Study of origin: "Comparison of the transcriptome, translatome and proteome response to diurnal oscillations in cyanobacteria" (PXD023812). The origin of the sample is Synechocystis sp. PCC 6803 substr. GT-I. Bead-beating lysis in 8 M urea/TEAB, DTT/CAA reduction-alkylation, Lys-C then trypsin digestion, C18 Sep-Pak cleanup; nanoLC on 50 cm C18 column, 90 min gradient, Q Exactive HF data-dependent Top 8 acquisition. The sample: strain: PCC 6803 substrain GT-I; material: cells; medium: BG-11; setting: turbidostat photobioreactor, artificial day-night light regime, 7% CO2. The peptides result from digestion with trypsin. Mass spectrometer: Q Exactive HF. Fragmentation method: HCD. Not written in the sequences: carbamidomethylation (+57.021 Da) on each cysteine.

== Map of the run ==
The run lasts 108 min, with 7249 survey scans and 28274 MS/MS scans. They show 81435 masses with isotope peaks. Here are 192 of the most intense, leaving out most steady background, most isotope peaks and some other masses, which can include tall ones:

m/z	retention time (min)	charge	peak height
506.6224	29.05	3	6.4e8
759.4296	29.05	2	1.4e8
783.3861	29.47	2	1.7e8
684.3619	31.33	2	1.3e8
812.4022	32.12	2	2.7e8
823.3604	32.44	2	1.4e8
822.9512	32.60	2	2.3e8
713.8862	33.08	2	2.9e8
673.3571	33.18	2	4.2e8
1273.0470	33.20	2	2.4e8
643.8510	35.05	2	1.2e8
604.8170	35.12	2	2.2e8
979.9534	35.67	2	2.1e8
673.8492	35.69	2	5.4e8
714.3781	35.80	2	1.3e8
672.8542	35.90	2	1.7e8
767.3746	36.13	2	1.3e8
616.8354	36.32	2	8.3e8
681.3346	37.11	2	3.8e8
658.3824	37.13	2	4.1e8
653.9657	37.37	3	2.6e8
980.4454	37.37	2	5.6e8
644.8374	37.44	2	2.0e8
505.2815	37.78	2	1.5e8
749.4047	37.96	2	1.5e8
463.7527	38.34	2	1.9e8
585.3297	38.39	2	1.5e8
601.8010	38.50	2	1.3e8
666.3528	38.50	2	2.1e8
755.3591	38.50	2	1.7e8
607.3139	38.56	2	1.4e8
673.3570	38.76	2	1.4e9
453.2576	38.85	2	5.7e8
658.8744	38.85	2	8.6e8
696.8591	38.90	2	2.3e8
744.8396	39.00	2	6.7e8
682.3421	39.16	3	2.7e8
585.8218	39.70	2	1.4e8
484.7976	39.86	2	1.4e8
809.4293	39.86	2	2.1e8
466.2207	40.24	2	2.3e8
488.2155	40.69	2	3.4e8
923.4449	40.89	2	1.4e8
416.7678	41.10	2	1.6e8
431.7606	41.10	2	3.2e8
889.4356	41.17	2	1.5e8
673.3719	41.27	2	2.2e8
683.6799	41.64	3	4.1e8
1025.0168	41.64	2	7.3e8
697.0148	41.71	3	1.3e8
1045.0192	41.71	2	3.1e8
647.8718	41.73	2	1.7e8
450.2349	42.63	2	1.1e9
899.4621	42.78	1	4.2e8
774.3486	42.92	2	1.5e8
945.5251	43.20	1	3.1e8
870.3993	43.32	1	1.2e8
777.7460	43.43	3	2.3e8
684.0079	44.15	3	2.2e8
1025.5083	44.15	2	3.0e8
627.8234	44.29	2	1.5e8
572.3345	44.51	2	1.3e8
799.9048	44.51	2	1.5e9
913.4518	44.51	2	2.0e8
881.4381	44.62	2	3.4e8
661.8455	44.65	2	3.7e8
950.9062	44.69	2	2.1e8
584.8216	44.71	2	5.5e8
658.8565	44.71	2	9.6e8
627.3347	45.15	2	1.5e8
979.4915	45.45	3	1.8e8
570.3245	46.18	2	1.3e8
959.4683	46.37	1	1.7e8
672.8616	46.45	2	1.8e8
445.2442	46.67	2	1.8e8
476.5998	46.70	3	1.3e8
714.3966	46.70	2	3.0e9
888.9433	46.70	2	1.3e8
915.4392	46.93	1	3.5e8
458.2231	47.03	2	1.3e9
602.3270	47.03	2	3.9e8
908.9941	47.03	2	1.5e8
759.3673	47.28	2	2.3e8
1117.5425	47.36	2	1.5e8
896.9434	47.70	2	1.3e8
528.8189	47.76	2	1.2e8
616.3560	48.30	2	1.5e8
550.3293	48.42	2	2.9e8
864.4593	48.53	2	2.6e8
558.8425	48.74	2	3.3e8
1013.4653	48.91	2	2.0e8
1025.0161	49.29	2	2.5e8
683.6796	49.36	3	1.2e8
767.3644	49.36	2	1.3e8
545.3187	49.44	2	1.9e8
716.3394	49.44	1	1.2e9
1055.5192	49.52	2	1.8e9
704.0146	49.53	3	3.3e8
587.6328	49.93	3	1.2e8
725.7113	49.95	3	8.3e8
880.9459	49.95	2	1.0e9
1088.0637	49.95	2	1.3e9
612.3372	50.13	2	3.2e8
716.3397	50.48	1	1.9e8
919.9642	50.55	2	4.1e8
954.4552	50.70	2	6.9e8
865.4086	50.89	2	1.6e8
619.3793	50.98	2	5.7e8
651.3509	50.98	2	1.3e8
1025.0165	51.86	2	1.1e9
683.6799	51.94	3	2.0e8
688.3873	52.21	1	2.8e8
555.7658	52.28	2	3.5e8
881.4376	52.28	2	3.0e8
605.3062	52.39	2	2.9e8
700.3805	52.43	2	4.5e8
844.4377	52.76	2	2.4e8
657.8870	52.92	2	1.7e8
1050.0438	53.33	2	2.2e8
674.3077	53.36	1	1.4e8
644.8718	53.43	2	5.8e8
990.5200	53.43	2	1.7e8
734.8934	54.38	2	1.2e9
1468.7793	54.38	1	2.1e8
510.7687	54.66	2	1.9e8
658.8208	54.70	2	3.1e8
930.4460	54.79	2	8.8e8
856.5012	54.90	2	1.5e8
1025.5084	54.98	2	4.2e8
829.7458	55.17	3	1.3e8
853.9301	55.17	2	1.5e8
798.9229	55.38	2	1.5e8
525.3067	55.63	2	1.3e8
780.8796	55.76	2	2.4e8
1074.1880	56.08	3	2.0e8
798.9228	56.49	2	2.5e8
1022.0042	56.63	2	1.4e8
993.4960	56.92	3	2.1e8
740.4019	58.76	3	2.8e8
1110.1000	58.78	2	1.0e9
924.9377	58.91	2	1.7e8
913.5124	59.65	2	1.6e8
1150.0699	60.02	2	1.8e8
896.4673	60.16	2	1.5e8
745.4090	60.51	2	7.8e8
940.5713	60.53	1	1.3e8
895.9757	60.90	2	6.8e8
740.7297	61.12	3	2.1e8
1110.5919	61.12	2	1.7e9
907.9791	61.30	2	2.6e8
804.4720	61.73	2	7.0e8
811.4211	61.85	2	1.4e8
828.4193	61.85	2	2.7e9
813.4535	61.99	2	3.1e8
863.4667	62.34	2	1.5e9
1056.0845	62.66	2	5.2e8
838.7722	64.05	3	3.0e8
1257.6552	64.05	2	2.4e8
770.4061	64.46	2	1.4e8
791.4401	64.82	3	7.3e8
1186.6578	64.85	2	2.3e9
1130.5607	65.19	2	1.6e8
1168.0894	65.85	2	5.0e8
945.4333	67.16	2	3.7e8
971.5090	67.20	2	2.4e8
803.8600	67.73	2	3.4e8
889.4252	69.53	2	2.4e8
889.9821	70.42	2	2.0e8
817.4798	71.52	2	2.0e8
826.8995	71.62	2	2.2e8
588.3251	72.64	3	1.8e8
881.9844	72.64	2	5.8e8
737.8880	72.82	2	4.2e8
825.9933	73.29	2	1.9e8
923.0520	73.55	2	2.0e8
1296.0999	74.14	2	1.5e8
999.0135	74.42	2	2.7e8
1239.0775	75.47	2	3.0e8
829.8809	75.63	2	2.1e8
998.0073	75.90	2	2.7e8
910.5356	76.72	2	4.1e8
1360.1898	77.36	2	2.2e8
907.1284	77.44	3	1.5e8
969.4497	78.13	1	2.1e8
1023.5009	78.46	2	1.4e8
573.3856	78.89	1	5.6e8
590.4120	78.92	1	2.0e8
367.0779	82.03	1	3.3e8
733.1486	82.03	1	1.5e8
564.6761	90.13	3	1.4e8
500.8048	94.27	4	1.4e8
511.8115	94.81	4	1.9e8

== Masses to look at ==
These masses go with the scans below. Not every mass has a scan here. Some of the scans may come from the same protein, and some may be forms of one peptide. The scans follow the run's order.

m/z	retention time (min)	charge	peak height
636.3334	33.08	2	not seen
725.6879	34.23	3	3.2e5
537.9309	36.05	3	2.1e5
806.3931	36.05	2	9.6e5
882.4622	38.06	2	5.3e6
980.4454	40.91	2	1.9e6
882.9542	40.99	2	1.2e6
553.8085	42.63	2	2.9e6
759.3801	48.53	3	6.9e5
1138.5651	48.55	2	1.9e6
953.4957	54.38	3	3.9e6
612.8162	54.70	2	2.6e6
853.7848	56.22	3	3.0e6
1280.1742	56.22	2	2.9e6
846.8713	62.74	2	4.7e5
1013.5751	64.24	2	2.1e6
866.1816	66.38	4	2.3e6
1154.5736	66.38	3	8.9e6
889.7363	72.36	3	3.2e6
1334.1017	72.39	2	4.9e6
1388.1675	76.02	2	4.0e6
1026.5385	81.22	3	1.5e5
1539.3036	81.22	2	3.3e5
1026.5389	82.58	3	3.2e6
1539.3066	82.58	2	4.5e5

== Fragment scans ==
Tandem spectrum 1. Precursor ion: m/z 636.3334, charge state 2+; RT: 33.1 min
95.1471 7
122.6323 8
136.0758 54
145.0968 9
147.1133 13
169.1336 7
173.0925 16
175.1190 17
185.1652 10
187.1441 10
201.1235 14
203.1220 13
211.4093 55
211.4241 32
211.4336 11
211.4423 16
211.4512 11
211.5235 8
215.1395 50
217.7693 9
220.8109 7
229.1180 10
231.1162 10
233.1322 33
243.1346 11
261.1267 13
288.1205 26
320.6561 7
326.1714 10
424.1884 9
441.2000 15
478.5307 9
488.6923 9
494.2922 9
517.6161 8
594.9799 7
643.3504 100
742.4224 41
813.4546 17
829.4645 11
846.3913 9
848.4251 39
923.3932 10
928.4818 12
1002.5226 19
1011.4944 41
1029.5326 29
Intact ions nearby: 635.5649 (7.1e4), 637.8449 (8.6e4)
Fragment assignments:
175.1190 → y1
643.3504 → y7
742.4224 → y8
813.4546 → y9
928.4818 → y10
1029.5326 → y11
243.1346 → b2
326.1714 → b3-H2O
441.2000 → b4-H2O
215.1395 → a2
288.1205 → internal-TDA
ID: ELTDAVGGGVTPR
Assignment confidence: almost certain, 99%
Not ruled out: none close
Protein: Mercuric resistance operon regulatory protein precorrin isomerase (merR, Q55938)

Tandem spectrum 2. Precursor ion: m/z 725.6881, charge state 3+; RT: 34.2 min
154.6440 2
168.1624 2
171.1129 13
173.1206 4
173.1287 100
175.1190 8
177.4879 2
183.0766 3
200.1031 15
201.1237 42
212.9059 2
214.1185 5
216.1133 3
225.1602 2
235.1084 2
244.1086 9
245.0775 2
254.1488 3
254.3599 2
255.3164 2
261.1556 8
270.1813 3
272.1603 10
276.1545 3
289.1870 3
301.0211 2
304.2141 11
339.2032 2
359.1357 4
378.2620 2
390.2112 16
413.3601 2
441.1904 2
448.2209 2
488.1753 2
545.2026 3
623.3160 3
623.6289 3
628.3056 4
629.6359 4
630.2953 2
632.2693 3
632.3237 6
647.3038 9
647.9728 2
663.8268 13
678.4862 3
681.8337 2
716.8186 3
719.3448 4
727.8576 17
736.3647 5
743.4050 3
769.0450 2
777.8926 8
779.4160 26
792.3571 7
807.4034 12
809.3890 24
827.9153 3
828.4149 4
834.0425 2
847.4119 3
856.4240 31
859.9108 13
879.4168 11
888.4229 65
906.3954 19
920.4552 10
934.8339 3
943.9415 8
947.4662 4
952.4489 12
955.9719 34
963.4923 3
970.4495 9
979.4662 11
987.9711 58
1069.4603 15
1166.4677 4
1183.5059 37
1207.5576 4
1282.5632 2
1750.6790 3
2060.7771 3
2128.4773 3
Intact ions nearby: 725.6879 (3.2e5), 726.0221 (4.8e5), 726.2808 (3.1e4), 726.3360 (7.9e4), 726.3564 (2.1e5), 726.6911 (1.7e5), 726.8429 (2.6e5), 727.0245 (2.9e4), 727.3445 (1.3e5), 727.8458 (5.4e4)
Fragment assignments:
175.1190 → y1
779.4160 → y6
390.2112 → y6++
628.3056 → y10++
663.8268 → y11++
727.8576 → y12++
809.3890 → y13++
859.9108 → y14++
888.4229 → y15++
952.4489 → y16++
987.9711 → y17++
201.1237 → b2
272.1603 → b3
920.4552 → b9
719.3448 → y12-NH3++
827.9153 → y14-CH4SO++
856.4240 → y15-CH4SO++
879.4168 → y15-H2O++
943.9415 → y16-NH3++
955.9719 → y17-CH4SO++
979.4662 → y17-NH3++
254.1488 → b3-H2O
173.1287 → a2
171.1129 → internal-VA
200.1031 → internal-AQ
828.4149 → y14-CH4SO++ iso1
ID: TVAQGTYQAITM[Oxidation]N[Deamidated]GREVYR
Assignment confidence: almost certain, 99%
Not ruled out: none close
Protein: Beta-ketoacyl-[acyl-carrier-protein] synthase III (fabH, P73951)

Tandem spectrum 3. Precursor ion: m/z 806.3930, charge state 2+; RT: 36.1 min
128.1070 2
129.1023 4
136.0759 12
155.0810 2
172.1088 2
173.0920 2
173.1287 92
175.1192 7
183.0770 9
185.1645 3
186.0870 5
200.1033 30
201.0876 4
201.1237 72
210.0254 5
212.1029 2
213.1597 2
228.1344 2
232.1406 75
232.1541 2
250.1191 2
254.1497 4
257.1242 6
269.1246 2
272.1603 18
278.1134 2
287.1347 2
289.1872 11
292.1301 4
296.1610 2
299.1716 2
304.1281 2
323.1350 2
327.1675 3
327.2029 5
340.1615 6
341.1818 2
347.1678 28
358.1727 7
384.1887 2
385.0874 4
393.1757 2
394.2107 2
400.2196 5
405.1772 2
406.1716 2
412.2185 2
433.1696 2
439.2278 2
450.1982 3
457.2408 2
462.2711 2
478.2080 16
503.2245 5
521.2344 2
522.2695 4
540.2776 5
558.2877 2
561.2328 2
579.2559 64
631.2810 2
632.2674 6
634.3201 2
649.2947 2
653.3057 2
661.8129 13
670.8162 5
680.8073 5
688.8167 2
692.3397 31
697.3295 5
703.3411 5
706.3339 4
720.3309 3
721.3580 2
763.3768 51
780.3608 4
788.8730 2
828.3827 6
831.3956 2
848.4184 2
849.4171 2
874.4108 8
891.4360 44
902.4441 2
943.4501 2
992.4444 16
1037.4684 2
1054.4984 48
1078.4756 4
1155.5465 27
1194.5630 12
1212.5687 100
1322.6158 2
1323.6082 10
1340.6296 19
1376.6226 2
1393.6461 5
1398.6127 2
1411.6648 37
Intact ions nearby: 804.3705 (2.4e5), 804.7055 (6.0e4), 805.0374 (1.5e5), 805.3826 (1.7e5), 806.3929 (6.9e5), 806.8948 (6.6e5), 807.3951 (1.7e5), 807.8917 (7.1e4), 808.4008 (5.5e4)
Relative to scan 2, the neutral mass is about 563.27 Da lighter. Shared peaks include scan 2's b2, b3 and y1. Moved by the same mass, divided by the ion's charge: that scan's y16++ to 670.8162 (y12++ here), y17++ to 706.3339 (y13++ here).
Fragment assignments:
175.1192 → y1
232.1406 → y2
347.1678 → y3
478.2080 → y4
579.2559 → y5
692.3397 → y6
763.3768 → y7
891.4360 → y8
1054.4984 → y9
1155.5465 → y10
1212.5687 → y11
1340.6296 → y12
670.8162 → y12++
1411.6648 → y13
706.3339 → y13++
201.1237 → b2
272.1603 → b3
400.2196 → b4
457.2408 → b5
558.2877 → b6
721.3580 → b7
849.4171 → b8
874.4108 → y8-NH3
1037.4684 → y9-NH3
1194.5630 → y11-H2O
1322.6158 → y12-H2O
1323.6082 → y12-NH3
661.8129 → y12-H2O++
1393.6461 → y13-H2O
697.3295 → y13-H2O++
254.1497 → b3-H2O
439.2278 → b5-H2O
540.2776 → b6-H2O
703.3411 → b7-H2O
831.3956 → b8-H2O
902.4441 → b9-H2O
173.1287 → a2
172.1088 → internal-AQ-CO
186.0870 → internal-QG
200.1033 → internal-AQ
257.1242 → internal-AQG
269.1246 → internal-QGT-H2O
287.1347 → internal-QGT
292.1301 → internal-YQ
299.1716 → internal-VAQ
358.1727 → internal-AQGT
393.1757 → internal-TYQ
450.1982 → internal-QGTY
136.0759 → Y immonium
ID: TVAQGTYQAITMN[Deamidated]GR
Assignment confidence: almost certain, 99%
Not ruled out: none close
Protein: Beta-ketoacyl-[acyl-carrier-protein] synthase III (fabH, P73951)

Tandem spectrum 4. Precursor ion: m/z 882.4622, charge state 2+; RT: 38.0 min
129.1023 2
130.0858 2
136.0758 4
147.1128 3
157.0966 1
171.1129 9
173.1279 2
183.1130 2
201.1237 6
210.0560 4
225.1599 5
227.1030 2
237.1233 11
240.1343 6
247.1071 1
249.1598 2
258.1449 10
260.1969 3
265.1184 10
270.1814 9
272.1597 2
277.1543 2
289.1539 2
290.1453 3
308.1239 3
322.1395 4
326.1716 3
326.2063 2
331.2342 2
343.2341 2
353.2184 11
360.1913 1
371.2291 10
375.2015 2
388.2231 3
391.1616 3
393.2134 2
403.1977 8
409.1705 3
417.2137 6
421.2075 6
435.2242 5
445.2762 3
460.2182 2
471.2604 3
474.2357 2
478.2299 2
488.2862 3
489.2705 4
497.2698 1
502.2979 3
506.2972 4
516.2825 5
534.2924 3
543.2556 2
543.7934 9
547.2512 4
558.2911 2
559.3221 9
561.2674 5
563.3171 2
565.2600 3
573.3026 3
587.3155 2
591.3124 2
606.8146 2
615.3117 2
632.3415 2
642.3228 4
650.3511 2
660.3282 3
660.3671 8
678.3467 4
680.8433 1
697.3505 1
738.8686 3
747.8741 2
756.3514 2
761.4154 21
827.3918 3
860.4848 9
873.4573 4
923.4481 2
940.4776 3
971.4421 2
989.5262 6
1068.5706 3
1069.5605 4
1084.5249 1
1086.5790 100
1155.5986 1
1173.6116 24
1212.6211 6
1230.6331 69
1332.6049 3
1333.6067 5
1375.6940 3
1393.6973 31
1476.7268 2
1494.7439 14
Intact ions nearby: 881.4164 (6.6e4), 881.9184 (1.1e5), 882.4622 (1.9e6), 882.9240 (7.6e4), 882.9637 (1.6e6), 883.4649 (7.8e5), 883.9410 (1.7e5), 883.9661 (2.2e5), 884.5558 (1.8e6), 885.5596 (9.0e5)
Fragment assignments:
147.1128 → y1
260.1969 → y2
331.2342 → y3
445.2762 → y4
502.2979 → y5
559.3221 → y6
660.3671 → y7
761.4154 → y8
860.4848 → y9
989.5262 → y10
1086.5790 → y11
543.7934 → y11++
1173.6116 → y12
587.3155 → y12++
1230.6331 → y13
1393.6973 → y14
697.3505 → y14++
1494.7439 → y15
747.8741 → y15++
171.1129 → b2
270.1814 → b3
371.2291 → b4
534.2924 → b5
591.3124 → b6
678.3467 → b7
129.1023 → y1-H2O
130.0858 → y1-NH3
1068.5706 → y11-H2O
1069.5605 → y11-NH3
1155.5986 → y12-H2O
1212.6211 → y13-H2O
606.8146 → y13-H2O++
1375.6940 → y14-H2O
1476.7268 → y15-H2O
738.8686 → y15-H2O++
353.2184 → b4-H2O
516.2825 → b5-H2O
573.3026 → b6-H2O
343.2341 → a4
506.2972 → a5
563.3171 → a6
650.3511 → a7
873.4573 → prec-H2O++
157.0966 → internal-GV
173.1279 → internal-VT-CO
183.1130 → internal-VT-H2O
201.1237 → internal-VT
227.1030 → internal-PE
237.1233 → internal-TY-CO
240.1343 → internal-GVT-H2O
247.1071 → internal-TY-H2O
258.1449 → internal-GVT
265.1184 → internal-TY
308.1239 → internal-YGS
322.1395 → internal-TYG
326.1716 → internal-PEV
409.1705 → internal-TYGS
421.2075 → internal-GVTY
136.0758 → Y immonium
ID: IGVTYGSPEVTTGGNALK
Assignment confidence: almost certain, 99%
Not ruled out: none close
Protein: Protein RecA (recA, P74737)

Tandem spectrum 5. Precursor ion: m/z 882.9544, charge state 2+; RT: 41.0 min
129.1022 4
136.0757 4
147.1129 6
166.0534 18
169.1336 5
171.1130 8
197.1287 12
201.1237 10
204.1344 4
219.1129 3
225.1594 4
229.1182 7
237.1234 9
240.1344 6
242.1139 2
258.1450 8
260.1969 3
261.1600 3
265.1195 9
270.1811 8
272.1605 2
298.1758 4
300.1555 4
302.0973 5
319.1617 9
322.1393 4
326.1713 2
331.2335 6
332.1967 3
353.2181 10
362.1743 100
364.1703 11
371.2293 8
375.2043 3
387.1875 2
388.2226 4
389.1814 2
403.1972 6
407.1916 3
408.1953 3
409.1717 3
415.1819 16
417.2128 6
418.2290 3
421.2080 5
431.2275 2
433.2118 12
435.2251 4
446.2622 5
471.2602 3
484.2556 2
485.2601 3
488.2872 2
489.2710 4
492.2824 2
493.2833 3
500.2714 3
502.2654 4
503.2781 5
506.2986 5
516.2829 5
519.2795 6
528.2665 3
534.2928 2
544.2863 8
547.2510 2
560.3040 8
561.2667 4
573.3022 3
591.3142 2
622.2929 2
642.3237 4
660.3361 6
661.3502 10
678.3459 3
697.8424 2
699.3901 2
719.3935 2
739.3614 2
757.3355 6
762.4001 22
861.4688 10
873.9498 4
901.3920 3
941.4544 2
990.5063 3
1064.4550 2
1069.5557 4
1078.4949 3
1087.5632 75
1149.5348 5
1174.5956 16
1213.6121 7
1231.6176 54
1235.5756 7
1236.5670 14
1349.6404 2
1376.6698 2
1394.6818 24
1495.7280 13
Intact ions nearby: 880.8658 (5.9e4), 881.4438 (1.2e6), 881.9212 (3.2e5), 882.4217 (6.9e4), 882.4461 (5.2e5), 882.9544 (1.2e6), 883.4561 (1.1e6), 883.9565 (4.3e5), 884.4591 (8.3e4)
Compared with scan 4, the neutral mass is about 0.98 Da heavier. Shared peaks include scan 4's b3, b4, b5, b6, b7, y1, y2 and y3. Shifted by that mass: scan 4's y4 to 446.2622, y5 to 503.2781, y6 to 560.3040, y7 to 661.3502, y8 to 762.4001.
Fragment assignments:
147.1129 → y1
260.1969 → y2
331.2335 → y3
446.2622 → y4
503.2781 → y5
560.3040 → y6
661.3502 → y7
762.4001 → y8
861.4688 → y9
990.5063 → y10
1087.5632 → y11
544.2863 → y11++
1174.5956 → y12
1231.6176 → y13
1394.6818 → y14
697.8424 → y14++
1495.7280 → y15
171.1130 → b2
270.1811 → b3
371.2293 → b4
534.2928 → b5
591.3142 → b6
678.3459 → b7
129.1022 → y1-H2O
1069.5557 → y11-H2O
1213.6121 → y13-H2O
1376.6698 → y14-H2O
739.3614 → y15-H2O++
353.2181 → b4-H2O
516.2829 → b5-H2O
573.3022 → b6-H2O
660.3361 → b7-H2O
506.2986 → a5
873.9498 → prec-H2O++
201.1237 → internal-VT
229.1182 → internal-EV
237.1234 → internal-TY-CO
240.1344 → internal-GVT-H2O
242.1139 → internal-GSP
258.1450 → internal-GVT
265.1195 → internal-TY
300.1555 → internal-N[Deamidated]AL
322.1393 → internal-TYG
326.1713 → internal-PEV
409.1717 → internal-TYGS
421.2080 → internal-GVTY
528.2665 → internal-PEVTT
136.0757 → Y immonium
ID: IGVTYGSPEVTTGGN[Deamidated]ALK
Assignment confidence: highly likely, 95%
Not ruled out: none close
Protein: Protein RecA (recA, P74737)

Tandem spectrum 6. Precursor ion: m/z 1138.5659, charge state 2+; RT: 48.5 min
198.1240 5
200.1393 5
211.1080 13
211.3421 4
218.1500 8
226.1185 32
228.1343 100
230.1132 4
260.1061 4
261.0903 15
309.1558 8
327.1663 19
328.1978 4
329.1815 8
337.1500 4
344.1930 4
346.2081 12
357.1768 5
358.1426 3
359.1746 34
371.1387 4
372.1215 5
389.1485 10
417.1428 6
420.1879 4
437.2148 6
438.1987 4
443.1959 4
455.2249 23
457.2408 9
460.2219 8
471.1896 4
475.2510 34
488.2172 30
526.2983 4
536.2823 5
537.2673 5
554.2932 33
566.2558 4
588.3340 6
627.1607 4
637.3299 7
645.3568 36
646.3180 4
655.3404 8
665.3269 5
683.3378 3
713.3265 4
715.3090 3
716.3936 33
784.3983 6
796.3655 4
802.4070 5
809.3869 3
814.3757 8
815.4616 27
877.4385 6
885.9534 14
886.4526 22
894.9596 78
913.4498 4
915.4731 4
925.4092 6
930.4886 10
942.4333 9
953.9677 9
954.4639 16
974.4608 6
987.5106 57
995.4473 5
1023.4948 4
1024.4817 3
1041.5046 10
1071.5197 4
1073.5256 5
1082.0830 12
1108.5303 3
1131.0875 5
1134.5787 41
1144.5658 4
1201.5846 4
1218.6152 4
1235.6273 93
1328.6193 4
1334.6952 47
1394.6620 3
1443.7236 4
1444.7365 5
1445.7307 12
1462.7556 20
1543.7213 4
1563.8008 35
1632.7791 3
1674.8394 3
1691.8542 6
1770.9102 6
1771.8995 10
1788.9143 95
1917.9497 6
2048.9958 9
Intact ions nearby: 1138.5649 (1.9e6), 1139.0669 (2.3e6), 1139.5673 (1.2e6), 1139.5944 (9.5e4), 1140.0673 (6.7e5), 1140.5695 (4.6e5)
Fragment assignments:
218.1500 → y2
346.2081 → y3
475.2510 → y4
588.3340 → y5
645.3568 → y6
716.3936 → y7
815.4616 → y8
930.4886 → y9
987.5106 → y10
1134.5787 → y11
1235.6273 → y12
1334.6952 → y13
1462.7556 → y14
1563.8008 → y15
1691.8542 → y16
1788.9143 → y17
894.9596 → y17++
1917.9497 → y18
2048.9958 → y19
228.1343 → b2
359.1746 → b3
488.2172 → b4
713.3265 → b6
814.3757 → b7
942.4333 → b8
1041.5046 → b9
328.1978 → y3-H2O
329.1815 → y3-NH3
457.2408 → y4-H2O
1444.7365 → y14-H2O
1445.7307 → y14-NH3
1674.8394 → y16-NH3
1770.9102 → y17-H2O
1771.8995 → y17-NH3
885.9534 → y17-H2O++
886.4526 → y17-NH3++
211.1080 → b2-NH3
471.1896 → b4-NH3
796.3655 → b7-H2O
925.4092 → b8-NH3
1023.4948 → b9-H2O
1024.4817 → b9-NH3
1328.6193 → b12-H2O
1543.7213 → b14-NH3
200.1393 → a2
460.2219 → a4
198.1240 → internal-PQ-CO
226.1185 → internal-PQ
230.1132 → internal-QT
260.1061 → internal-QM
261.0903 → internal-ME
309.1558 → internal-PQT-H2O
327.1663 → internal-PQT
358.1426 → internal-MEP
371.1387 → internal-QME-H2O
389.1485 → internal-QME
455.2249 → internal-PQTQ
554.2932 → internal-PQTQV
655.3404 → internal-PQTQVT
ID: VQMEPQTQVTFGDVAGIEQAK
Assignment confidence: almost certain, 99%
Not ruled out: none close
Protein: ATP-dependent zinc metalloprotease FtsH 3 (ftsH3, P72991)

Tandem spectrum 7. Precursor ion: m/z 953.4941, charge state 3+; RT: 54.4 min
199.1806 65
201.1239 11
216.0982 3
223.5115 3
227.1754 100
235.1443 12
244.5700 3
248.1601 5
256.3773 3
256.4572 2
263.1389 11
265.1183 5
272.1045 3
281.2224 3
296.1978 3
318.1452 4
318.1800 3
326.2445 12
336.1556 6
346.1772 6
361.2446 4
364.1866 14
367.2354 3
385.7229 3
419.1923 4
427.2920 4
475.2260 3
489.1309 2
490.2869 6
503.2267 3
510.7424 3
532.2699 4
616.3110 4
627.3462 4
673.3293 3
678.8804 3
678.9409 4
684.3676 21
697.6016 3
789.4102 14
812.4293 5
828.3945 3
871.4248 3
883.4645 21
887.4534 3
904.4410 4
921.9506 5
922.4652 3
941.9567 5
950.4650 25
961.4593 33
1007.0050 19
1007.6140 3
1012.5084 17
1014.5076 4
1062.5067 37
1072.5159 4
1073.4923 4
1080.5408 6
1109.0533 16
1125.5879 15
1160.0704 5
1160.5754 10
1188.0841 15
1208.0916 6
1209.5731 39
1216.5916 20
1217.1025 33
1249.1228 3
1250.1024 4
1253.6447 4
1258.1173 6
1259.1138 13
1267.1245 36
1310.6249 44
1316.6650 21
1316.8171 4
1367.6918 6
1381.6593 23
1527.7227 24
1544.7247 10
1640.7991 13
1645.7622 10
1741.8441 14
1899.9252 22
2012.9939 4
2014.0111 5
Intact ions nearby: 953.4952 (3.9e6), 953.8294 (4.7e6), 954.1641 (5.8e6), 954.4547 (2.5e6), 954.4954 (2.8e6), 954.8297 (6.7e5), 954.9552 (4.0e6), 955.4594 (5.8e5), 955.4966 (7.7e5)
Fragment assignments:
248.1601 → y2
361.2446 → y3
490.2869 → y4
627.3462 → y5
684.3676 → y6
812.4293 → y7
883.4645 → y8
1012.5084 → y9
1125.5879 → y10
1253.6447 → y11
1367.6918 → y12
1527.7227 → y13
1640.7991 → y14
1741.8441 → y15
871.4248 → y15++
921.9506 → y16++
1899.9252 → y17
950.4650 → y17++
2012.9939 → y18
1007.0050 → y18++
1080.5408 → y19++
1109.0533 → y20++
1188.0841 → y22++
1216.5916 → y23++
1267.1245 → y24++
1316.6650 → y25++
227.1754 → b2
326.2445 → b3
427.2920 → b4
941.9567 → y17-NH3++
1208.0916 → y23-NH3++
1258.1173 → y24-H2O++
199.1806 → a2
201.1239 → internal-VT
216.0982 → internal-TGG
318.1800 → internal-GFL
1217.1025 → y23++ iso1
2014.0111 → y18 iso1
ID: ILVTGGTGFLGTTLCNQLEAQGHELTK
Assignment confidence: almost certain, 99%
Not ruled out: none close
Protein: Slr0583 protein (slr0583, Q55412)
Probable second peptide in the scan: YVTYATFTGDASVLEDR/2 at m/z 954.45, with b2 263.1389, b3 364.1866, y4 532.2699, y7 789.4102, y8 904.4410, y9 961.4593, y10 1062.5067, y11 1209.5731, y12 1310.6249, y13 1381.6593, y14 1544.7247, y15 1645.7622

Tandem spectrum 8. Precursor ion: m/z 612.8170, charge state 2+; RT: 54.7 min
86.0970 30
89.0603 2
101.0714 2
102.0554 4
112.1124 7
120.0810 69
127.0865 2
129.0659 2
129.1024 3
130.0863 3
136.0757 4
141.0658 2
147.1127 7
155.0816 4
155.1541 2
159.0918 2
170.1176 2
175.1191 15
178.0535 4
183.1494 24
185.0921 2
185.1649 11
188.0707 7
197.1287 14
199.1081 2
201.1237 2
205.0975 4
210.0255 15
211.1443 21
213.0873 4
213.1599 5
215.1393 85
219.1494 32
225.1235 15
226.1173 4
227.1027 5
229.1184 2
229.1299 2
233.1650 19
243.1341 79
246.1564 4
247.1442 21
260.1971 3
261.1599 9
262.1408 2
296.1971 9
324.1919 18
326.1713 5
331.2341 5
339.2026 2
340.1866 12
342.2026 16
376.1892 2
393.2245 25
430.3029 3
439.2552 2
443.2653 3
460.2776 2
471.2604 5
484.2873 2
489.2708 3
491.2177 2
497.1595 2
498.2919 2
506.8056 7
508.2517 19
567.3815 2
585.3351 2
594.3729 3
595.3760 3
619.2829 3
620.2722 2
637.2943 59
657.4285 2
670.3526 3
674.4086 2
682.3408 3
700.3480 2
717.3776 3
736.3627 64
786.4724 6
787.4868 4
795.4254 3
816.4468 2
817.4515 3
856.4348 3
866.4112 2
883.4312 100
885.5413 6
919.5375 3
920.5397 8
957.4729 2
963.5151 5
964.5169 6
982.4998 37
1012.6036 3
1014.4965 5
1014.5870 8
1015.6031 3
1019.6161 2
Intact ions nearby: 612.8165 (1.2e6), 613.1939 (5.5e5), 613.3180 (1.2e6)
Fragment assignments:
175.1191 → y1
246.1564 → y2
393.2245 → y3
508.2517 → y4
637.2943 → y5
736.3627 → y6
883.4312 → y7
982.4998 → y8
243.1341 → b2
342.2026 → b3
489.2708 → b4
717.3776 → b6
229.1299 → y2-NH3
619.2829 → y5-H2O
620.2722 → y5-NH3
866.4112 → y7-NH3
225.1235 → b2-H2O
324.1919 → b3-H2O
471.2604 → b4-H2O
102.0554 → a1
215.1393 → a2
185.1649 → internal-LV-CO
201.1237 → internal-VE-CO
213.1599 → internal-LV
219.1494 → internal-VF-CO
229.1184 → internal-VE
247.1442 → internal-VF
376.1892 → internal-FVE
491.2177 → internal-FVED
86.0970 → L/I immonium
120.0810 → F immonium
ID: ELVFVEDFAR
Assignment confidence: almost certain, 99%
Not ruled out: none close
Protein: Slr0583 protein (slr0583, Q55412)

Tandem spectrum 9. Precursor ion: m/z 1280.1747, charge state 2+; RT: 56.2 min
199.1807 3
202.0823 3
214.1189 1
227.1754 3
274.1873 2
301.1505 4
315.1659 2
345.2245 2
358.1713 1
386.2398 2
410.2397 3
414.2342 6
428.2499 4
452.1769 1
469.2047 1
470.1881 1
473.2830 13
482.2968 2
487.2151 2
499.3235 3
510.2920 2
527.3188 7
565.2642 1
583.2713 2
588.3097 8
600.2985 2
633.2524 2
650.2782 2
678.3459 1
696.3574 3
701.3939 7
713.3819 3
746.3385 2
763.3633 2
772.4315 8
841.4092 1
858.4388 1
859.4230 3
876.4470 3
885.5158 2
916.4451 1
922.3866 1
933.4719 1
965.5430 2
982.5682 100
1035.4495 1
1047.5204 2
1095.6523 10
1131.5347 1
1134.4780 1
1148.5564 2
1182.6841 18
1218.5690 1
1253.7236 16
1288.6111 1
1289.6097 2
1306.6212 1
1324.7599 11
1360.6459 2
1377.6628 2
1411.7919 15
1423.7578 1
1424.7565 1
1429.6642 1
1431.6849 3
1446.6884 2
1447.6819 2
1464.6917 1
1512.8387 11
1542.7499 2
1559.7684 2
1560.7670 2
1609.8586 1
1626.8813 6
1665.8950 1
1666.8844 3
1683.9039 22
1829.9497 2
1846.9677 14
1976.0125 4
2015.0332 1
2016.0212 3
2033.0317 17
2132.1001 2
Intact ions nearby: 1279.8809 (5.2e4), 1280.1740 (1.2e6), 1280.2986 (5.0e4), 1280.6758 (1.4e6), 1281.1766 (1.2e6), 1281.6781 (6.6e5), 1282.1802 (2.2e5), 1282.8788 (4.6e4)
Fragment assignments:
274.1873 → y2
345.2245 → y3
473.2830 → y4
588.3097 → y5
701.3939 → y6
772.4315 → y7
885.5158 → y8
982.5682 → y9
1095.6523 → y10
1182.6841 → y11
1253.7236 → y12
1324.7599 → y13
1411.7919 → y14
1512.8387 → y15
1626.8813 → y16
1683.9039 → y17
1846.9677 → y18
1976.0125 → y19
2033.0317 → y20
2132.1001 → y21
227.1754 → b2
428.2499 → b4
527.3188 → b5
713.3819 → b7
876.4470 → b8
933.4719 → b9
1047.5204 → b10
1148.5564 → b11
1306.6212 → b13
1377.6628 → b14
1464.6917 → b15
965.5430 → y9-NH3
1609.8586 → y16-NH3
1665.8950 → y17-H2O
1666.8844 → y17-NH3
1829.9497 → y18-NH3
2015.0332 → y20-H2O
2016.0212 → y20-NH3
410.2397 → b4-H2O
510.2920 → b5-NH3
696.3574 → b7-NH3
858.4388 → b8-H2O
859.4230 → b8-NH3
916.4451 → b9-NH3
1131.5347 → b11-NH3
1218.5690 → b12-NH3
1288.6111 → b13-H2O
1289.6097 → b13-NH3
1360.6459 → b14-NH3
1446.6884 → b15-H2O
1447.6819 → b15-NH3
1559.7684 → b16-H2O
1560.7670 → b16-NH3
199.1807 → a2
499.3235 → a5
202.0823 → internal-SN
214.1189 → internal-NV
301.1505 → internal-SNV
315.1659 → internal-ISN
358.1713 → internal-SNVG
414.2342 → internal-ISNV
ID: IISNVGEYGNTSAASIPLALDQAVR
Assignment confidence: almost certain, 99%
Not ruled out: none close
Protein: Beta-ketoacyl-[acyl-carrier-protein] synthase III (fabH, P73951)

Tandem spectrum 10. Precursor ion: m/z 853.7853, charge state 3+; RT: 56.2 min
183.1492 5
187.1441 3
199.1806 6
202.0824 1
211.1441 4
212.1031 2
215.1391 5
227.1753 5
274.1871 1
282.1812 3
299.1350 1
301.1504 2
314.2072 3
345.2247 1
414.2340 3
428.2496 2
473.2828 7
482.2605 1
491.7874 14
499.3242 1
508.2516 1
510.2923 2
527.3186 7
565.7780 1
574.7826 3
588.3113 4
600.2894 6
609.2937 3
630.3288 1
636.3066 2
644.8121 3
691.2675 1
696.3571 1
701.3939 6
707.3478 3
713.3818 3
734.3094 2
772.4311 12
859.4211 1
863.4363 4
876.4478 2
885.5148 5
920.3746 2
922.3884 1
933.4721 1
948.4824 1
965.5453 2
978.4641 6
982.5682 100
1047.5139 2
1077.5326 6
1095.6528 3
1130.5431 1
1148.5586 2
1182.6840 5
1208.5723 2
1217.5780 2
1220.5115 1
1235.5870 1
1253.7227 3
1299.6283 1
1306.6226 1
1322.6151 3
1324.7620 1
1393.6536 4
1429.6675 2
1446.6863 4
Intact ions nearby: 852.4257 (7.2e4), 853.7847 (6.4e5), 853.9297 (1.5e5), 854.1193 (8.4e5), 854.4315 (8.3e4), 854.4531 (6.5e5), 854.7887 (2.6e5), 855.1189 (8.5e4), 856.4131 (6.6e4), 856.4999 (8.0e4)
Same neutral mass as scan 9, in a different charge state and at about the same time. Recurring here: that scan's y6, y7, y8, y9, y10, y11, y12 and y13.
Fragment assignments:
274.1871 → y2
345.2247 → y3
473.2828 → y4
588.3113 → y5
701.3939 → y6
772.4311 → y7
885.5148 → y8
982.5682 → y9
491.7874 → y9++
1095.6528 → y10
1182.6840 → y11
1253.7227 → y12
1324.7620 → y13
227.1753 → b2
314.2072 → b3
428.2496 → b4
527.3186 → b5
713.3818 → b7
876.4478 → b8
933.4721 → b9
1047.5139 → b10
1148.5586 → b11
1235.5870 → b12
1306.6226 → b13
965.5453 → y9-NH3
510.2923 → b5-NH3
696.3571 → b7-NH3
859.4211 → b8-NH3
1130.5431 → b11-H2O
1217.5780 → b12-H2O
1446.6863 → b15-H2O
199.1806 → a2
499.3242 → a5
183.1492 → internal-IP-CO
202.0824 → internal-SN
211.1441 → internal-IP
282.1812 → internal-PLA
301.1504 → internal-SNV
414.2340 → internal-ISNV
ID: IISNVGEYGNTSAASIPLALDQAVR
Assignment confidence: almost certain, 99%
Not ruled out: none close
Protein: Beta-ketoacyl-[acyl-carrier-protein] synthase III (fabH, P73951)

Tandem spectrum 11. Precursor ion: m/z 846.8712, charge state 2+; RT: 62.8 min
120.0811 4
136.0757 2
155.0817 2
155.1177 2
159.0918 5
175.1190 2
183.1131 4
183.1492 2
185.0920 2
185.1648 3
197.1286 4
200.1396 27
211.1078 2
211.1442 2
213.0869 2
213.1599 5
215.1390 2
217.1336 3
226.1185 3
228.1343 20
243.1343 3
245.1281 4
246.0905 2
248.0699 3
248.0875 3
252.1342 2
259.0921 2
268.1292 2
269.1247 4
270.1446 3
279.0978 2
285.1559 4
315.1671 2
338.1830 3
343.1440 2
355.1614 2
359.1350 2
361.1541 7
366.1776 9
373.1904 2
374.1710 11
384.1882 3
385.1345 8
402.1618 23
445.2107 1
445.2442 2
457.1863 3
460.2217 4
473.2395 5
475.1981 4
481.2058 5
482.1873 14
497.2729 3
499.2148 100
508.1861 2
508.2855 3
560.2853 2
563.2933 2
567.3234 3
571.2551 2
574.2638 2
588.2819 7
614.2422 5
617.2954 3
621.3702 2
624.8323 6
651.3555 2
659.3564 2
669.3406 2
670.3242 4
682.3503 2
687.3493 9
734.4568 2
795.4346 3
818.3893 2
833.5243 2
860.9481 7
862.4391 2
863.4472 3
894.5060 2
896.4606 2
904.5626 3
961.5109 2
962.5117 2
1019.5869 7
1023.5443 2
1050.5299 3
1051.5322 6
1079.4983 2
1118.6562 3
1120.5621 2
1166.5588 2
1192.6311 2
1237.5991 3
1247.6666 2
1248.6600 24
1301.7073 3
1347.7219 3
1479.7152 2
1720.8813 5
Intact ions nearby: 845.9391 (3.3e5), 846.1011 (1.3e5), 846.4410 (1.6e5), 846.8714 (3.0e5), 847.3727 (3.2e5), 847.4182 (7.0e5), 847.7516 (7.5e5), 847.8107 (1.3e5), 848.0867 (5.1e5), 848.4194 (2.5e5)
Fragment assignments:
248.0875 → y2
402.1618 → y4
499.2148 → y5
614.2422 → y6
228.1343 → b2
315.1671 → b3
475.1981 → b4
588.2819 → b5
687.3493 → b6
818.3893 → b7
1079.4983 → b9
385.1345 → y4-NH3
481.2058 → y5-H2O
482.1873 → y5-NH3
211.1078 → b2-NH3
457.1863 → b4-H2O
571.2551 → b5-NH3
669.3406 → b6-H2O
670.3242 → b6-NH3
200.1396 → a2
560.2853 → a5
659.3564 → a6
155.0817 → internal-PG
185.0920 → internal-DP-CO
185.1648 → internal-LV-CO
213.0869 → internal-DP
213.1599 → internal-LV
246.0905 → internal-MN
248.0699 → internal-SC
252.1342 → internal-PPG
269.1247 → internal-PGN
343.1440 → internal-ISC-H2O
361.1541 → internal-ISC
366.1776 → internal-PPGN
373.1904 → internal-CLV
460.2217 → internal-SCLV
508.1861 → internal-MNFD
120.0811 → F immonium
ID: NISCLVMNFDPPGND
Assignment confidence: almost certain, 99%
Not ruled out: none close
Protein: Slr1861 protein (slr1861, P73611)

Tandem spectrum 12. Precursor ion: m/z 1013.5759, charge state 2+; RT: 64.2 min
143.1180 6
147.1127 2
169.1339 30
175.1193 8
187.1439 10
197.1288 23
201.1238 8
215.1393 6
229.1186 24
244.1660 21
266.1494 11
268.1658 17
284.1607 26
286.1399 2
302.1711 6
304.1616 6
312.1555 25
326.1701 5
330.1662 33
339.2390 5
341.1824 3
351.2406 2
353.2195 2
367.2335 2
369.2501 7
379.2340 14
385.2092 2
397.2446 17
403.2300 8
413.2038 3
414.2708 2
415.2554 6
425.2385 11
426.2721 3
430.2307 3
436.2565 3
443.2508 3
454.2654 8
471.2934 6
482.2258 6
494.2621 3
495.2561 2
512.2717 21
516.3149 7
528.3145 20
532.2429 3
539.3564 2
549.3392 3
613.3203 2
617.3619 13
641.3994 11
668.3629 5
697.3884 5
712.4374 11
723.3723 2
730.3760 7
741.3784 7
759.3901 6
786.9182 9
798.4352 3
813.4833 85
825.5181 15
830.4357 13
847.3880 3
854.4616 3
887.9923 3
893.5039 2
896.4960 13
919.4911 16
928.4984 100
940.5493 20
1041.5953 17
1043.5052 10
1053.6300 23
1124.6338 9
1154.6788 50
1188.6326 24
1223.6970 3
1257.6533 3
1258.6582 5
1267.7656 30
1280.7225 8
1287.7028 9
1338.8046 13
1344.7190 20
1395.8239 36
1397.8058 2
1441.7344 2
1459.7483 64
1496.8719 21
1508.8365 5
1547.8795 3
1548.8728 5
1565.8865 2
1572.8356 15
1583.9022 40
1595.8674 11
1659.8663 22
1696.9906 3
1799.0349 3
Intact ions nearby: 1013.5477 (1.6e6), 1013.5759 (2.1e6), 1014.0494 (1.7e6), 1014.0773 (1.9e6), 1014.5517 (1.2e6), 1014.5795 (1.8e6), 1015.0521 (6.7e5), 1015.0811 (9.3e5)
Fragment assignments:
147.1127 → y1
244.1660 → y2
414.2708 → y4
471.2934 → y5
528.3145 → y6
641.3994 → y7
712.4374 → y8
825.5181 → y9
940.5493 → y10
1053.6300 → y11
1154.6788 → y12
1267.7656 → y13
1338.8046 → y14
1395.8239 → y15
1496.8719 → y16
1583.9022 → y17
1696.9906 → y18
229.1186 → b2
330.1662 → b3
443.2508 → b4
759.3901 → b8
339.2390 → y3-H2O
397.2446 → y4-NH3
454.2654 → y5-NH3
1565.8865 → y17-H2O
312.1555 → b3-H2O
425.2385 → b4-H2O
512.2717 → b5-H2O
613.3203 → b6-H2O
741.3784 → b8-H2O
854.4616 → b9-H2O
201.1238 → a2
302.1711 → a3
415.2554 → a4
268.1658 → internal-GLP
ID: VETISTGALTLDLALGGGLPK
Assignment confidence: almost certain, 99%
Not ruled out: none close
Protein: Protein RecA (recA, P74737)

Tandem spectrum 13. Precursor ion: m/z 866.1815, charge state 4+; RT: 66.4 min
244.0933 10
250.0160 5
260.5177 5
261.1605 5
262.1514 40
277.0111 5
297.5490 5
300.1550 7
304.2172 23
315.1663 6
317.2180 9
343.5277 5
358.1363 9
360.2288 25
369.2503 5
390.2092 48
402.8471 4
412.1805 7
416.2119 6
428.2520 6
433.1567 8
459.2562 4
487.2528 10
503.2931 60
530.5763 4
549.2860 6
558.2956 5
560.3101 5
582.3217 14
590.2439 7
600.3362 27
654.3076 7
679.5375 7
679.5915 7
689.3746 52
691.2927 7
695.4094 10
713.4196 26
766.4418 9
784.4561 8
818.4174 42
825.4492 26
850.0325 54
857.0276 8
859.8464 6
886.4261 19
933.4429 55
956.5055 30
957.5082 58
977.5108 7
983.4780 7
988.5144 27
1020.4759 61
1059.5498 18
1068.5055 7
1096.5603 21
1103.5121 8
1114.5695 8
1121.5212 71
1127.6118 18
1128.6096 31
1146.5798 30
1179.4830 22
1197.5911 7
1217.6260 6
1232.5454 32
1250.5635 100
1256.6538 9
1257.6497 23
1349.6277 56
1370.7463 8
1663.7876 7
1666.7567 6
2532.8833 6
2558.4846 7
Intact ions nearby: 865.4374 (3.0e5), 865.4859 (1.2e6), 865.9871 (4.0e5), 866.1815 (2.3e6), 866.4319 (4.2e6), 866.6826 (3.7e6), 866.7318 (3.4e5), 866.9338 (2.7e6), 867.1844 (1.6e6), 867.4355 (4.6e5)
Fragment assignments:
262.1514 → y2
390.2092 → y3
503.2931 → y4
689.3746 → y5
818.4174 → y6
933.4429 → y7
1020.4759 → y8
1121.5212 → y9
1250.5635 → y10
1349.6277 → y11
1663.7876 → y14
428.2520 → b5
600.3362 → b7
713.4196 → b8
784.4561 → b9
1114.5695 → b12
1103.5121 → y9-H2O
1232.5454 → y10-H2O
582.3217 → b7-H2O
695.4094 → b8-H2O
766.4418 → b9-H2O
1096.5603 → b12-H2O
244.0933 → internal-DQ
315.1663 → internal-LSN
358.1363 → internal-NQD
416.2119 → internal-SLTN
433.1567 → internal-ETSD
ID: IIGSGTAIADQSLTNQDLSNIVETSDEWIQSR
Assignment confidence: almost certain, 99%
Not ruled out: none close
Protein: Beta-ketoacyl-[acyl-carrier-protein] synthase III (fabH, P73951)
Probable second peptide in the scan: EVASGLM[Oxidation]SSDDAAEASAYFDFVIGK/3 at m/z 866.06, with b3 300.1550, y3 317.2180, y7 825.4492, y8 988.5144, y9 1059.5498, y10 1146.5798, b12 1179.4830, y11 1217.6260

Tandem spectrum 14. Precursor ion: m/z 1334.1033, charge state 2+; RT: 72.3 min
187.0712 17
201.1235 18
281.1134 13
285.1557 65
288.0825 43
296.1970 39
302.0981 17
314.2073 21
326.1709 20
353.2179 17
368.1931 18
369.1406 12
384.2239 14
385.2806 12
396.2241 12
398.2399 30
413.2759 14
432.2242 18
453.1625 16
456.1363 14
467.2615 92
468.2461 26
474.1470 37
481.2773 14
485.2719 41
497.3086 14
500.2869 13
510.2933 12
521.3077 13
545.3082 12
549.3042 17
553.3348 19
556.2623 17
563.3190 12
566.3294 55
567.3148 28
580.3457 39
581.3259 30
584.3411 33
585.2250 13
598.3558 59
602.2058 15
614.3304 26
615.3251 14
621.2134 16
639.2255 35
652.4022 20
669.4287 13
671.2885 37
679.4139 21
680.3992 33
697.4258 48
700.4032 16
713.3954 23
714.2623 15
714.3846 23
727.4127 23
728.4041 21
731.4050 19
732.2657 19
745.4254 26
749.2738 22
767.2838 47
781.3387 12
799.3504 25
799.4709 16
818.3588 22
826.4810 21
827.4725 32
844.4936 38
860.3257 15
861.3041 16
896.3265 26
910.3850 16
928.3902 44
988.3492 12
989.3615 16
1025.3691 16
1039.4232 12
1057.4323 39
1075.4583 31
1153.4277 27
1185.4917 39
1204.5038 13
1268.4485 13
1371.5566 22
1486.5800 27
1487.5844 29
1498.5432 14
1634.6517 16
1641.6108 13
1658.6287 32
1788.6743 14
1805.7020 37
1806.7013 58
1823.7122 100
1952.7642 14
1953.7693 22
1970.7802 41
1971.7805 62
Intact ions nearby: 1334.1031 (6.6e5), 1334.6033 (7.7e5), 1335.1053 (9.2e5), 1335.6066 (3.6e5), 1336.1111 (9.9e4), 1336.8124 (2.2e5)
Fragment assignments:
281.1134 → y2
453.1625 → y4
639.2255 → y6
767.2838 → y7
896.3265 → y8
1025.3691 → y9
1153.4277 → y11
1268.4485 → y12
1498.5432 → y14
1823.7122 → y17
1970.7802 → y18
201.1235 → b2
314.2073 → b3
413.2759 → b4
598.3558 → b6
697.4258 → b7
844.4936 → b8
621.2134 → y6-H2O
749.2738 → y7-H2O
1805.7020 → y17-H2O
1952.7642 → y18-H2O
296.1970 → b3-H2O
510.2933 → b5-NH3
580.3457 → b6-H2O
581.3259 → b6-NH3
679.4139 → b7-H2O
680.3992 → b7-NH3
826.4810 → b8-H2O
827.4725 → b8-NH3
385.2806 → a4
669.4287 → a7
285.1557 → internal-VNA
288.0825 → internal-DGD
302.0981 → internal-EDG
326.1709 → internal-PVE
384.2239 → internal-VNAV
398.2399 → internal-LVNA
432.2242 → internal-NAVF
556.2623 → internal-PVETE
671.2885 → internal-PVETED
1806.7013 → y17-H2O iso1
1953.7693 → y18-H2O iso1
1971.7805 → y18 iso1
ID: LSLVNAVFPVETEDGAEEQGEDGDF
Assignment confidence: almost certain, 99%
Not ruled out: none close
Protein: Protein RecA (recA, P74737)

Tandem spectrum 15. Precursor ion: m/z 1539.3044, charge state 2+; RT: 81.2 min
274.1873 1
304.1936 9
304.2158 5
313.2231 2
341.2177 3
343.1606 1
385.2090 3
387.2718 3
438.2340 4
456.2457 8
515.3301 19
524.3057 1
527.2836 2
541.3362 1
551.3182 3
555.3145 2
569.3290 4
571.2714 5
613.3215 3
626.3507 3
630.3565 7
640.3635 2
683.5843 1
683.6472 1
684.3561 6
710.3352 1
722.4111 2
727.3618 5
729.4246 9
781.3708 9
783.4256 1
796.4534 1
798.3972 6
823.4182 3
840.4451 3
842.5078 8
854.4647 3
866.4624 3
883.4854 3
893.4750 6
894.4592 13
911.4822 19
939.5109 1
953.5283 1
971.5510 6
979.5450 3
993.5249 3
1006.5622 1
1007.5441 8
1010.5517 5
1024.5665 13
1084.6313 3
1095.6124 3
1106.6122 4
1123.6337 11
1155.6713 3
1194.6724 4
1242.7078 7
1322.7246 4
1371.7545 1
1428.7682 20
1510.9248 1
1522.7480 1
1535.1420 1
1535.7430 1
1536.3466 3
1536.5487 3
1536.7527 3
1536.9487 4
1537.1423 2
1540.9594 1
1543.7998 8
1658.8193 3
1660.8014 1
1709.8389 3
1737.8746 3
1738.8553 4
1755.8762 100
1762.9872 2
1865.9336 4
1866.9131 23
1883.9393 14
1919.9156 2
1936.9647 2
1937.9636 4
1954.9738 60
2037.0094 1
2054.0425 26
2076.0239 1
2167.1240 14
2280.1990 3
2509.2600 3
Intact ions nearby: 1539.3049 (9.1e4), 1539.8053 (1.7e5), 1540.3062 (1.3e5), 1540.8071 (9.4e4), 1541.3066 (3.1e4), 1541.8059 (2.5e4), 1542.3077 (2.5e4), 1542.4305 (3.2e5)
Fragment assignments:
274.1873 → y2
387.2718 → y3
515.3301 → y4
630.3565 → y5
729.4246 → y6
842.5078 → y7
971.5510 → y8
1084.6313 → y9
1155.6713 → y10
1242.7078 → y11
1371.7545 → y12
1428.7682 → y13
1543.7998 → y14
1658.8193 → y15
1755.8762 → y16
1883.9393 → y17
1954.9738 → y18
2054.0425 → y19
2167.1240 → y20
2280.1990 → y21
2509.2600 → y23
341.2177 → b4
456.2457 → b5
569.3290 → b6
684.3561 → b7
798.3972 → b8
911.4822 → b9
1024.5665 → b10
1123.6337 → b11
1194.6724 → b12
1322.7246 → b13
1737.8746 → y16-H2O
1738.8553 → y16-NH3
1865.9336 → y17-H2O
1866.9131 → y17-NH3
1936.9647 → y18-H2O
2037.0094 → y19-NH3
438.2340 → b5-H2O
551.3182 → b6-H2O
781.3708 → b8-NH3
893.4750 → b9-H2O
894.4592 → b9-NH3
1006.5622 → b10-H2O
1007.5441 → b10-NH3
1106.6122 → b11-NH3
313.2231 → a4
541.3362 → a6
883.4854 → a9
343.1606 → internal-IDN
385.2090 → internal-LGVD
1937.9636 → y18-H2O iso1
ID: ALGVDIDNLLVAQPDN[Deamidated]GESALEIVDQLVR
Assignment confidence: almost certain, 99%
Not ruled out: none close
Protein: Protein RecA (recA, P74737)

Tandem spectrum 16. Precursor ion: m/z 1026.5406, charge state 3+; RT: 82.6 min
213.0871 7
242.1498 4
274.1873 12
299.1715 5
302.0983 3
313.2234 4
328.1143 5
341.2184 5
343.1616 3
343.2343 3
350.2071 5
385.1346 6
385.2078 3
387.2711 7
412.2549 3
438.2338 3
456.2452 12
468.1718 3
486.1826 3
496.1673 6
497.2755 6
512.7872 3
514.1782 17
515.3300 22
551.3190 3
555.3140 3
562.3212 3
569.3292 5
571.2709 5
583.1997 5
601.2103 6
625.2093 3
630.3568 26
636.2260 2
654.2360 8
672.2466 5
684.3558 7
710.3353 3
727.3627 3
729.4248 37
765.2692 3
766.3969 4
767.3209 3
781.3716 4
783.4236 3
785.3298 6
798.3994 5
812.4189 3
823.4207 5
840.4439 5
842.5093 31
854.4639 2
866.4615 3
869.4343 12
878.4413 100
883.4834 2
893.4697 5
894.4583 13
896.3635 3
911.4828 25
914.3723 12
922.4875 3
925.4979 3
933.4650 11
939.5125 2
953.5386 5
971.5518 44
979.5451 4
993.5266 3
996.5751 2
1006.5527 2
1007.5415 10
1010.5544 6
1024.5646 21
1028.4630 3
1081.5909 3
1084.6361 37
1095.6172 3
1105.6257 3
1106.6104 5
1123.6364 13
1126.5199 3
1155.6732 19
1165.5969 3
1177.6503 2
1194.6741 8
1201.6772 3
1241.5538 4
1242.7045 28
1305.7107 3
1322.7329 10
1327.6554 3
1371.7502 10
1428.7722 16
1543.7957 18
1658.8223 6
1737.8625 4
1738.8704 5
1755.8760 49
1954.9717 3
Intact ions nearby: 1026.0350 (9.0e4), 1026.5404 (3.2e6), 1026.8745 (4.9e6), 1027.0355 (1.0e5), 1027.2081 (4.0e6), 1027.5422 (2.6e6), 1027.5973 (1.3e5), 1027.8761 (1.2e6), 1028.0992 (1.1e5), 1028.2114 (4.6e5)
The same neutral mass as scan 15, in a different charge state. Shared peaks include scan 15's y10, y11, y12, y13, y14, y15, y16 and y18.
Fragment assignments:
274.1873 → y2
387.2711 → y3
515.3300 → y4
630.3568 → y5
729.4248 → y6
842.5093 → y7
971.5518 → y8
1084.6361 → y9
1155.6732 → y10
1242.7045 → y11
1371.7502 → y12
1428.7722 → y13
1543.7957 → y14
1658.8223 → y15
1755.8760 → y16
878.4413 → y16++
1954.9717 → y18
242.1498 → b3
341.2184 → b4
456.2452 → b5
569.3292 → b6
684.3558 → b7
798.3994 → b8
911.4828 → b9
1024.5646 → b10
1123.6364 → b11
1194.6741 → b12
1322.7329 → b13
953.5386 → y8-H2O
1737.8625 → y16-H2O
869.4343 → y16-H2O++
933.4650 → y17-H2O++
438.2338 → b5-H2O
551.3190 → b6-H2O
781.3716 → b8-NH3
893.4697 → b9-H2O
894.4583 → b9-NH3
1006.5527 → b10-H2O
1007.5415 → b10-NH3
1105.6257 → b11-H2O
1106.6104 → b11-NH3
1177.6503 → b12-NH3
1305.7107 → b13-NH3
313.2234 → a4
883.4834 → a9
996.5751 → a10
213.0871 → internal-PD
299.1715 → internal-VAQ
302.0983 → internal-N[Deamidated]GE
328.1143 → internal-PDN[Deamidated]
343.1616 → internal-IDN
385.1346 → internal-PDN[Deamidated]G
385.2078 → internal-LGVD
412.2549 → internal-LVAQ
514.1782 → internal-PDN[Deamidated]GE
601.2103 → internal-PDN[Deamidated]GES
1738.8704 → y16-H2O iso1
ID: ALGVDIDNLLVAQPDN[Deamidated]GESALEIVDQLVR
Assignment confidence: highly likely, 90%
Not ruled out: none close
Protein: Protein RecA (recA, P74737)

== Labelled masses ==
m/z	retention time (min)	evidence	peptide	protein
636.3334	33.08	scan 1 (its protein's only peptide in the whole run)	ELTDAVGGGVTPR	merR (rests on one peptide)
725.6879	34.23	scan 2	TVAQGTYQAITM[Oxidation]N[Deamidated]GREVYR	fabH
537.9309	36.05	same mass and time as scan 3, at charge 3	TVAQGTYQAITMN[Deamidated]GR	fabH
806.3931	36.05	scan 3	TVAQGTYQAITMN[Deamidated]GR	fabH
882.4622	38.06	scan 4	IGVTYGSPEVTTGGNALK	recA
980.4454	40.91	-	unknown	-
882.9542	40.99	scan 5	IGVTYGSPEVTTGGN[Deamidated]ALK	recA
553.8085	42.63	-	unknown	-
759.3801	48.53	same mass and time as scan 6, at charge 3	VQMEPQTQVTFGDVAGIEQAK	ftsH3
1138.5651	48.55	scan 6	VQMEPQTQVTFGDVAGIEQAK	ftsH3
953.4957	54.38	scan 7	ILVTGGTGFLGTTLCNQLEAQGHELTK	Slr0583 protein (Q55412)
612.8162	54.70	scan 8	ELVFVEDFAR	Slr0583 protein (Q55412)
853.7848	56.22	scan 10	IISNVGEYGNTSAASIPLALDQAVR	fabH
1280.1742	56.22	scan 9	IISNVGEYGNTSAASIPLALDQAVR	fabH
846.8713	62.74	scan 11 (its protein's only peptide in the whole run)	NISCLVMNFDPPGND	Slr1861 protein (P73611) (rests on one peptide)
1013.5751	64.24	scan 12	VETISTGALTLDLALGGGLPK	recA
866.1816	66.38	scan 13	IIGSGTAIADQSLTNQDLSNIVETSDEWIQSR	fabH
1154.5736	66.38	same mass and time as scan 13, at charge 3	IIGSGTAIADQSLTNQDLSNIVETSDEWIQSR	fabH
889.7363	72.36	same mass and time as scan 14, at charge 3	LSLVNAVFPVETEDGAEEQGEDGDF	recA
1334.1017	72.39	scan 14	LSLVNAVFPVETEDGAEEQGEDGDF	recA
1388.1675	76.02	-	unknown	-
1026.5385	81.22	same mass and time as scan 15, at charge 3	ALGVDIDNLLVAQPDN[Deamidated]GESALEIVDQLVR	recA
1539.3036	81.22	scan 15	ALGVDIDNLLVAQPDN[Deamidated]GESALEIVDQLVR	recA
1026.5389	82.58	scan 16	ALGVDIDNLLVAQPDN[Deamidated]GESALEIVDQLVR	recA
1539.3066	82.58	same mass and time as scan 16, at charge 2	ALGVDIDNLLVAQPDN[Deamidated]GESALEIVDQLVR	recA

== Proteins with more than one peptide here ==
- Scans 2, 3, 9, 10 and 13: 4 peptides of Beta-ketoacyl-[acyl-carrier-protein] synthase III (fabH, P73951). These scans cover residues 10-41, 209-227 and 278-302 of its 330 residues.
- Scans 4, 5, 12, 14, 15 and 16: 4 peptides of Protein RecA (recA, P74737). These scans cover residues 40-60, 108-136, 201-218 and 330-354 of its 354 residues.
- Scans 7 and 8: 2 peptides of Slr0583 protein (slr0583, Q55412). These scans cover residues 3-29 and 203-212 of its 310 residues.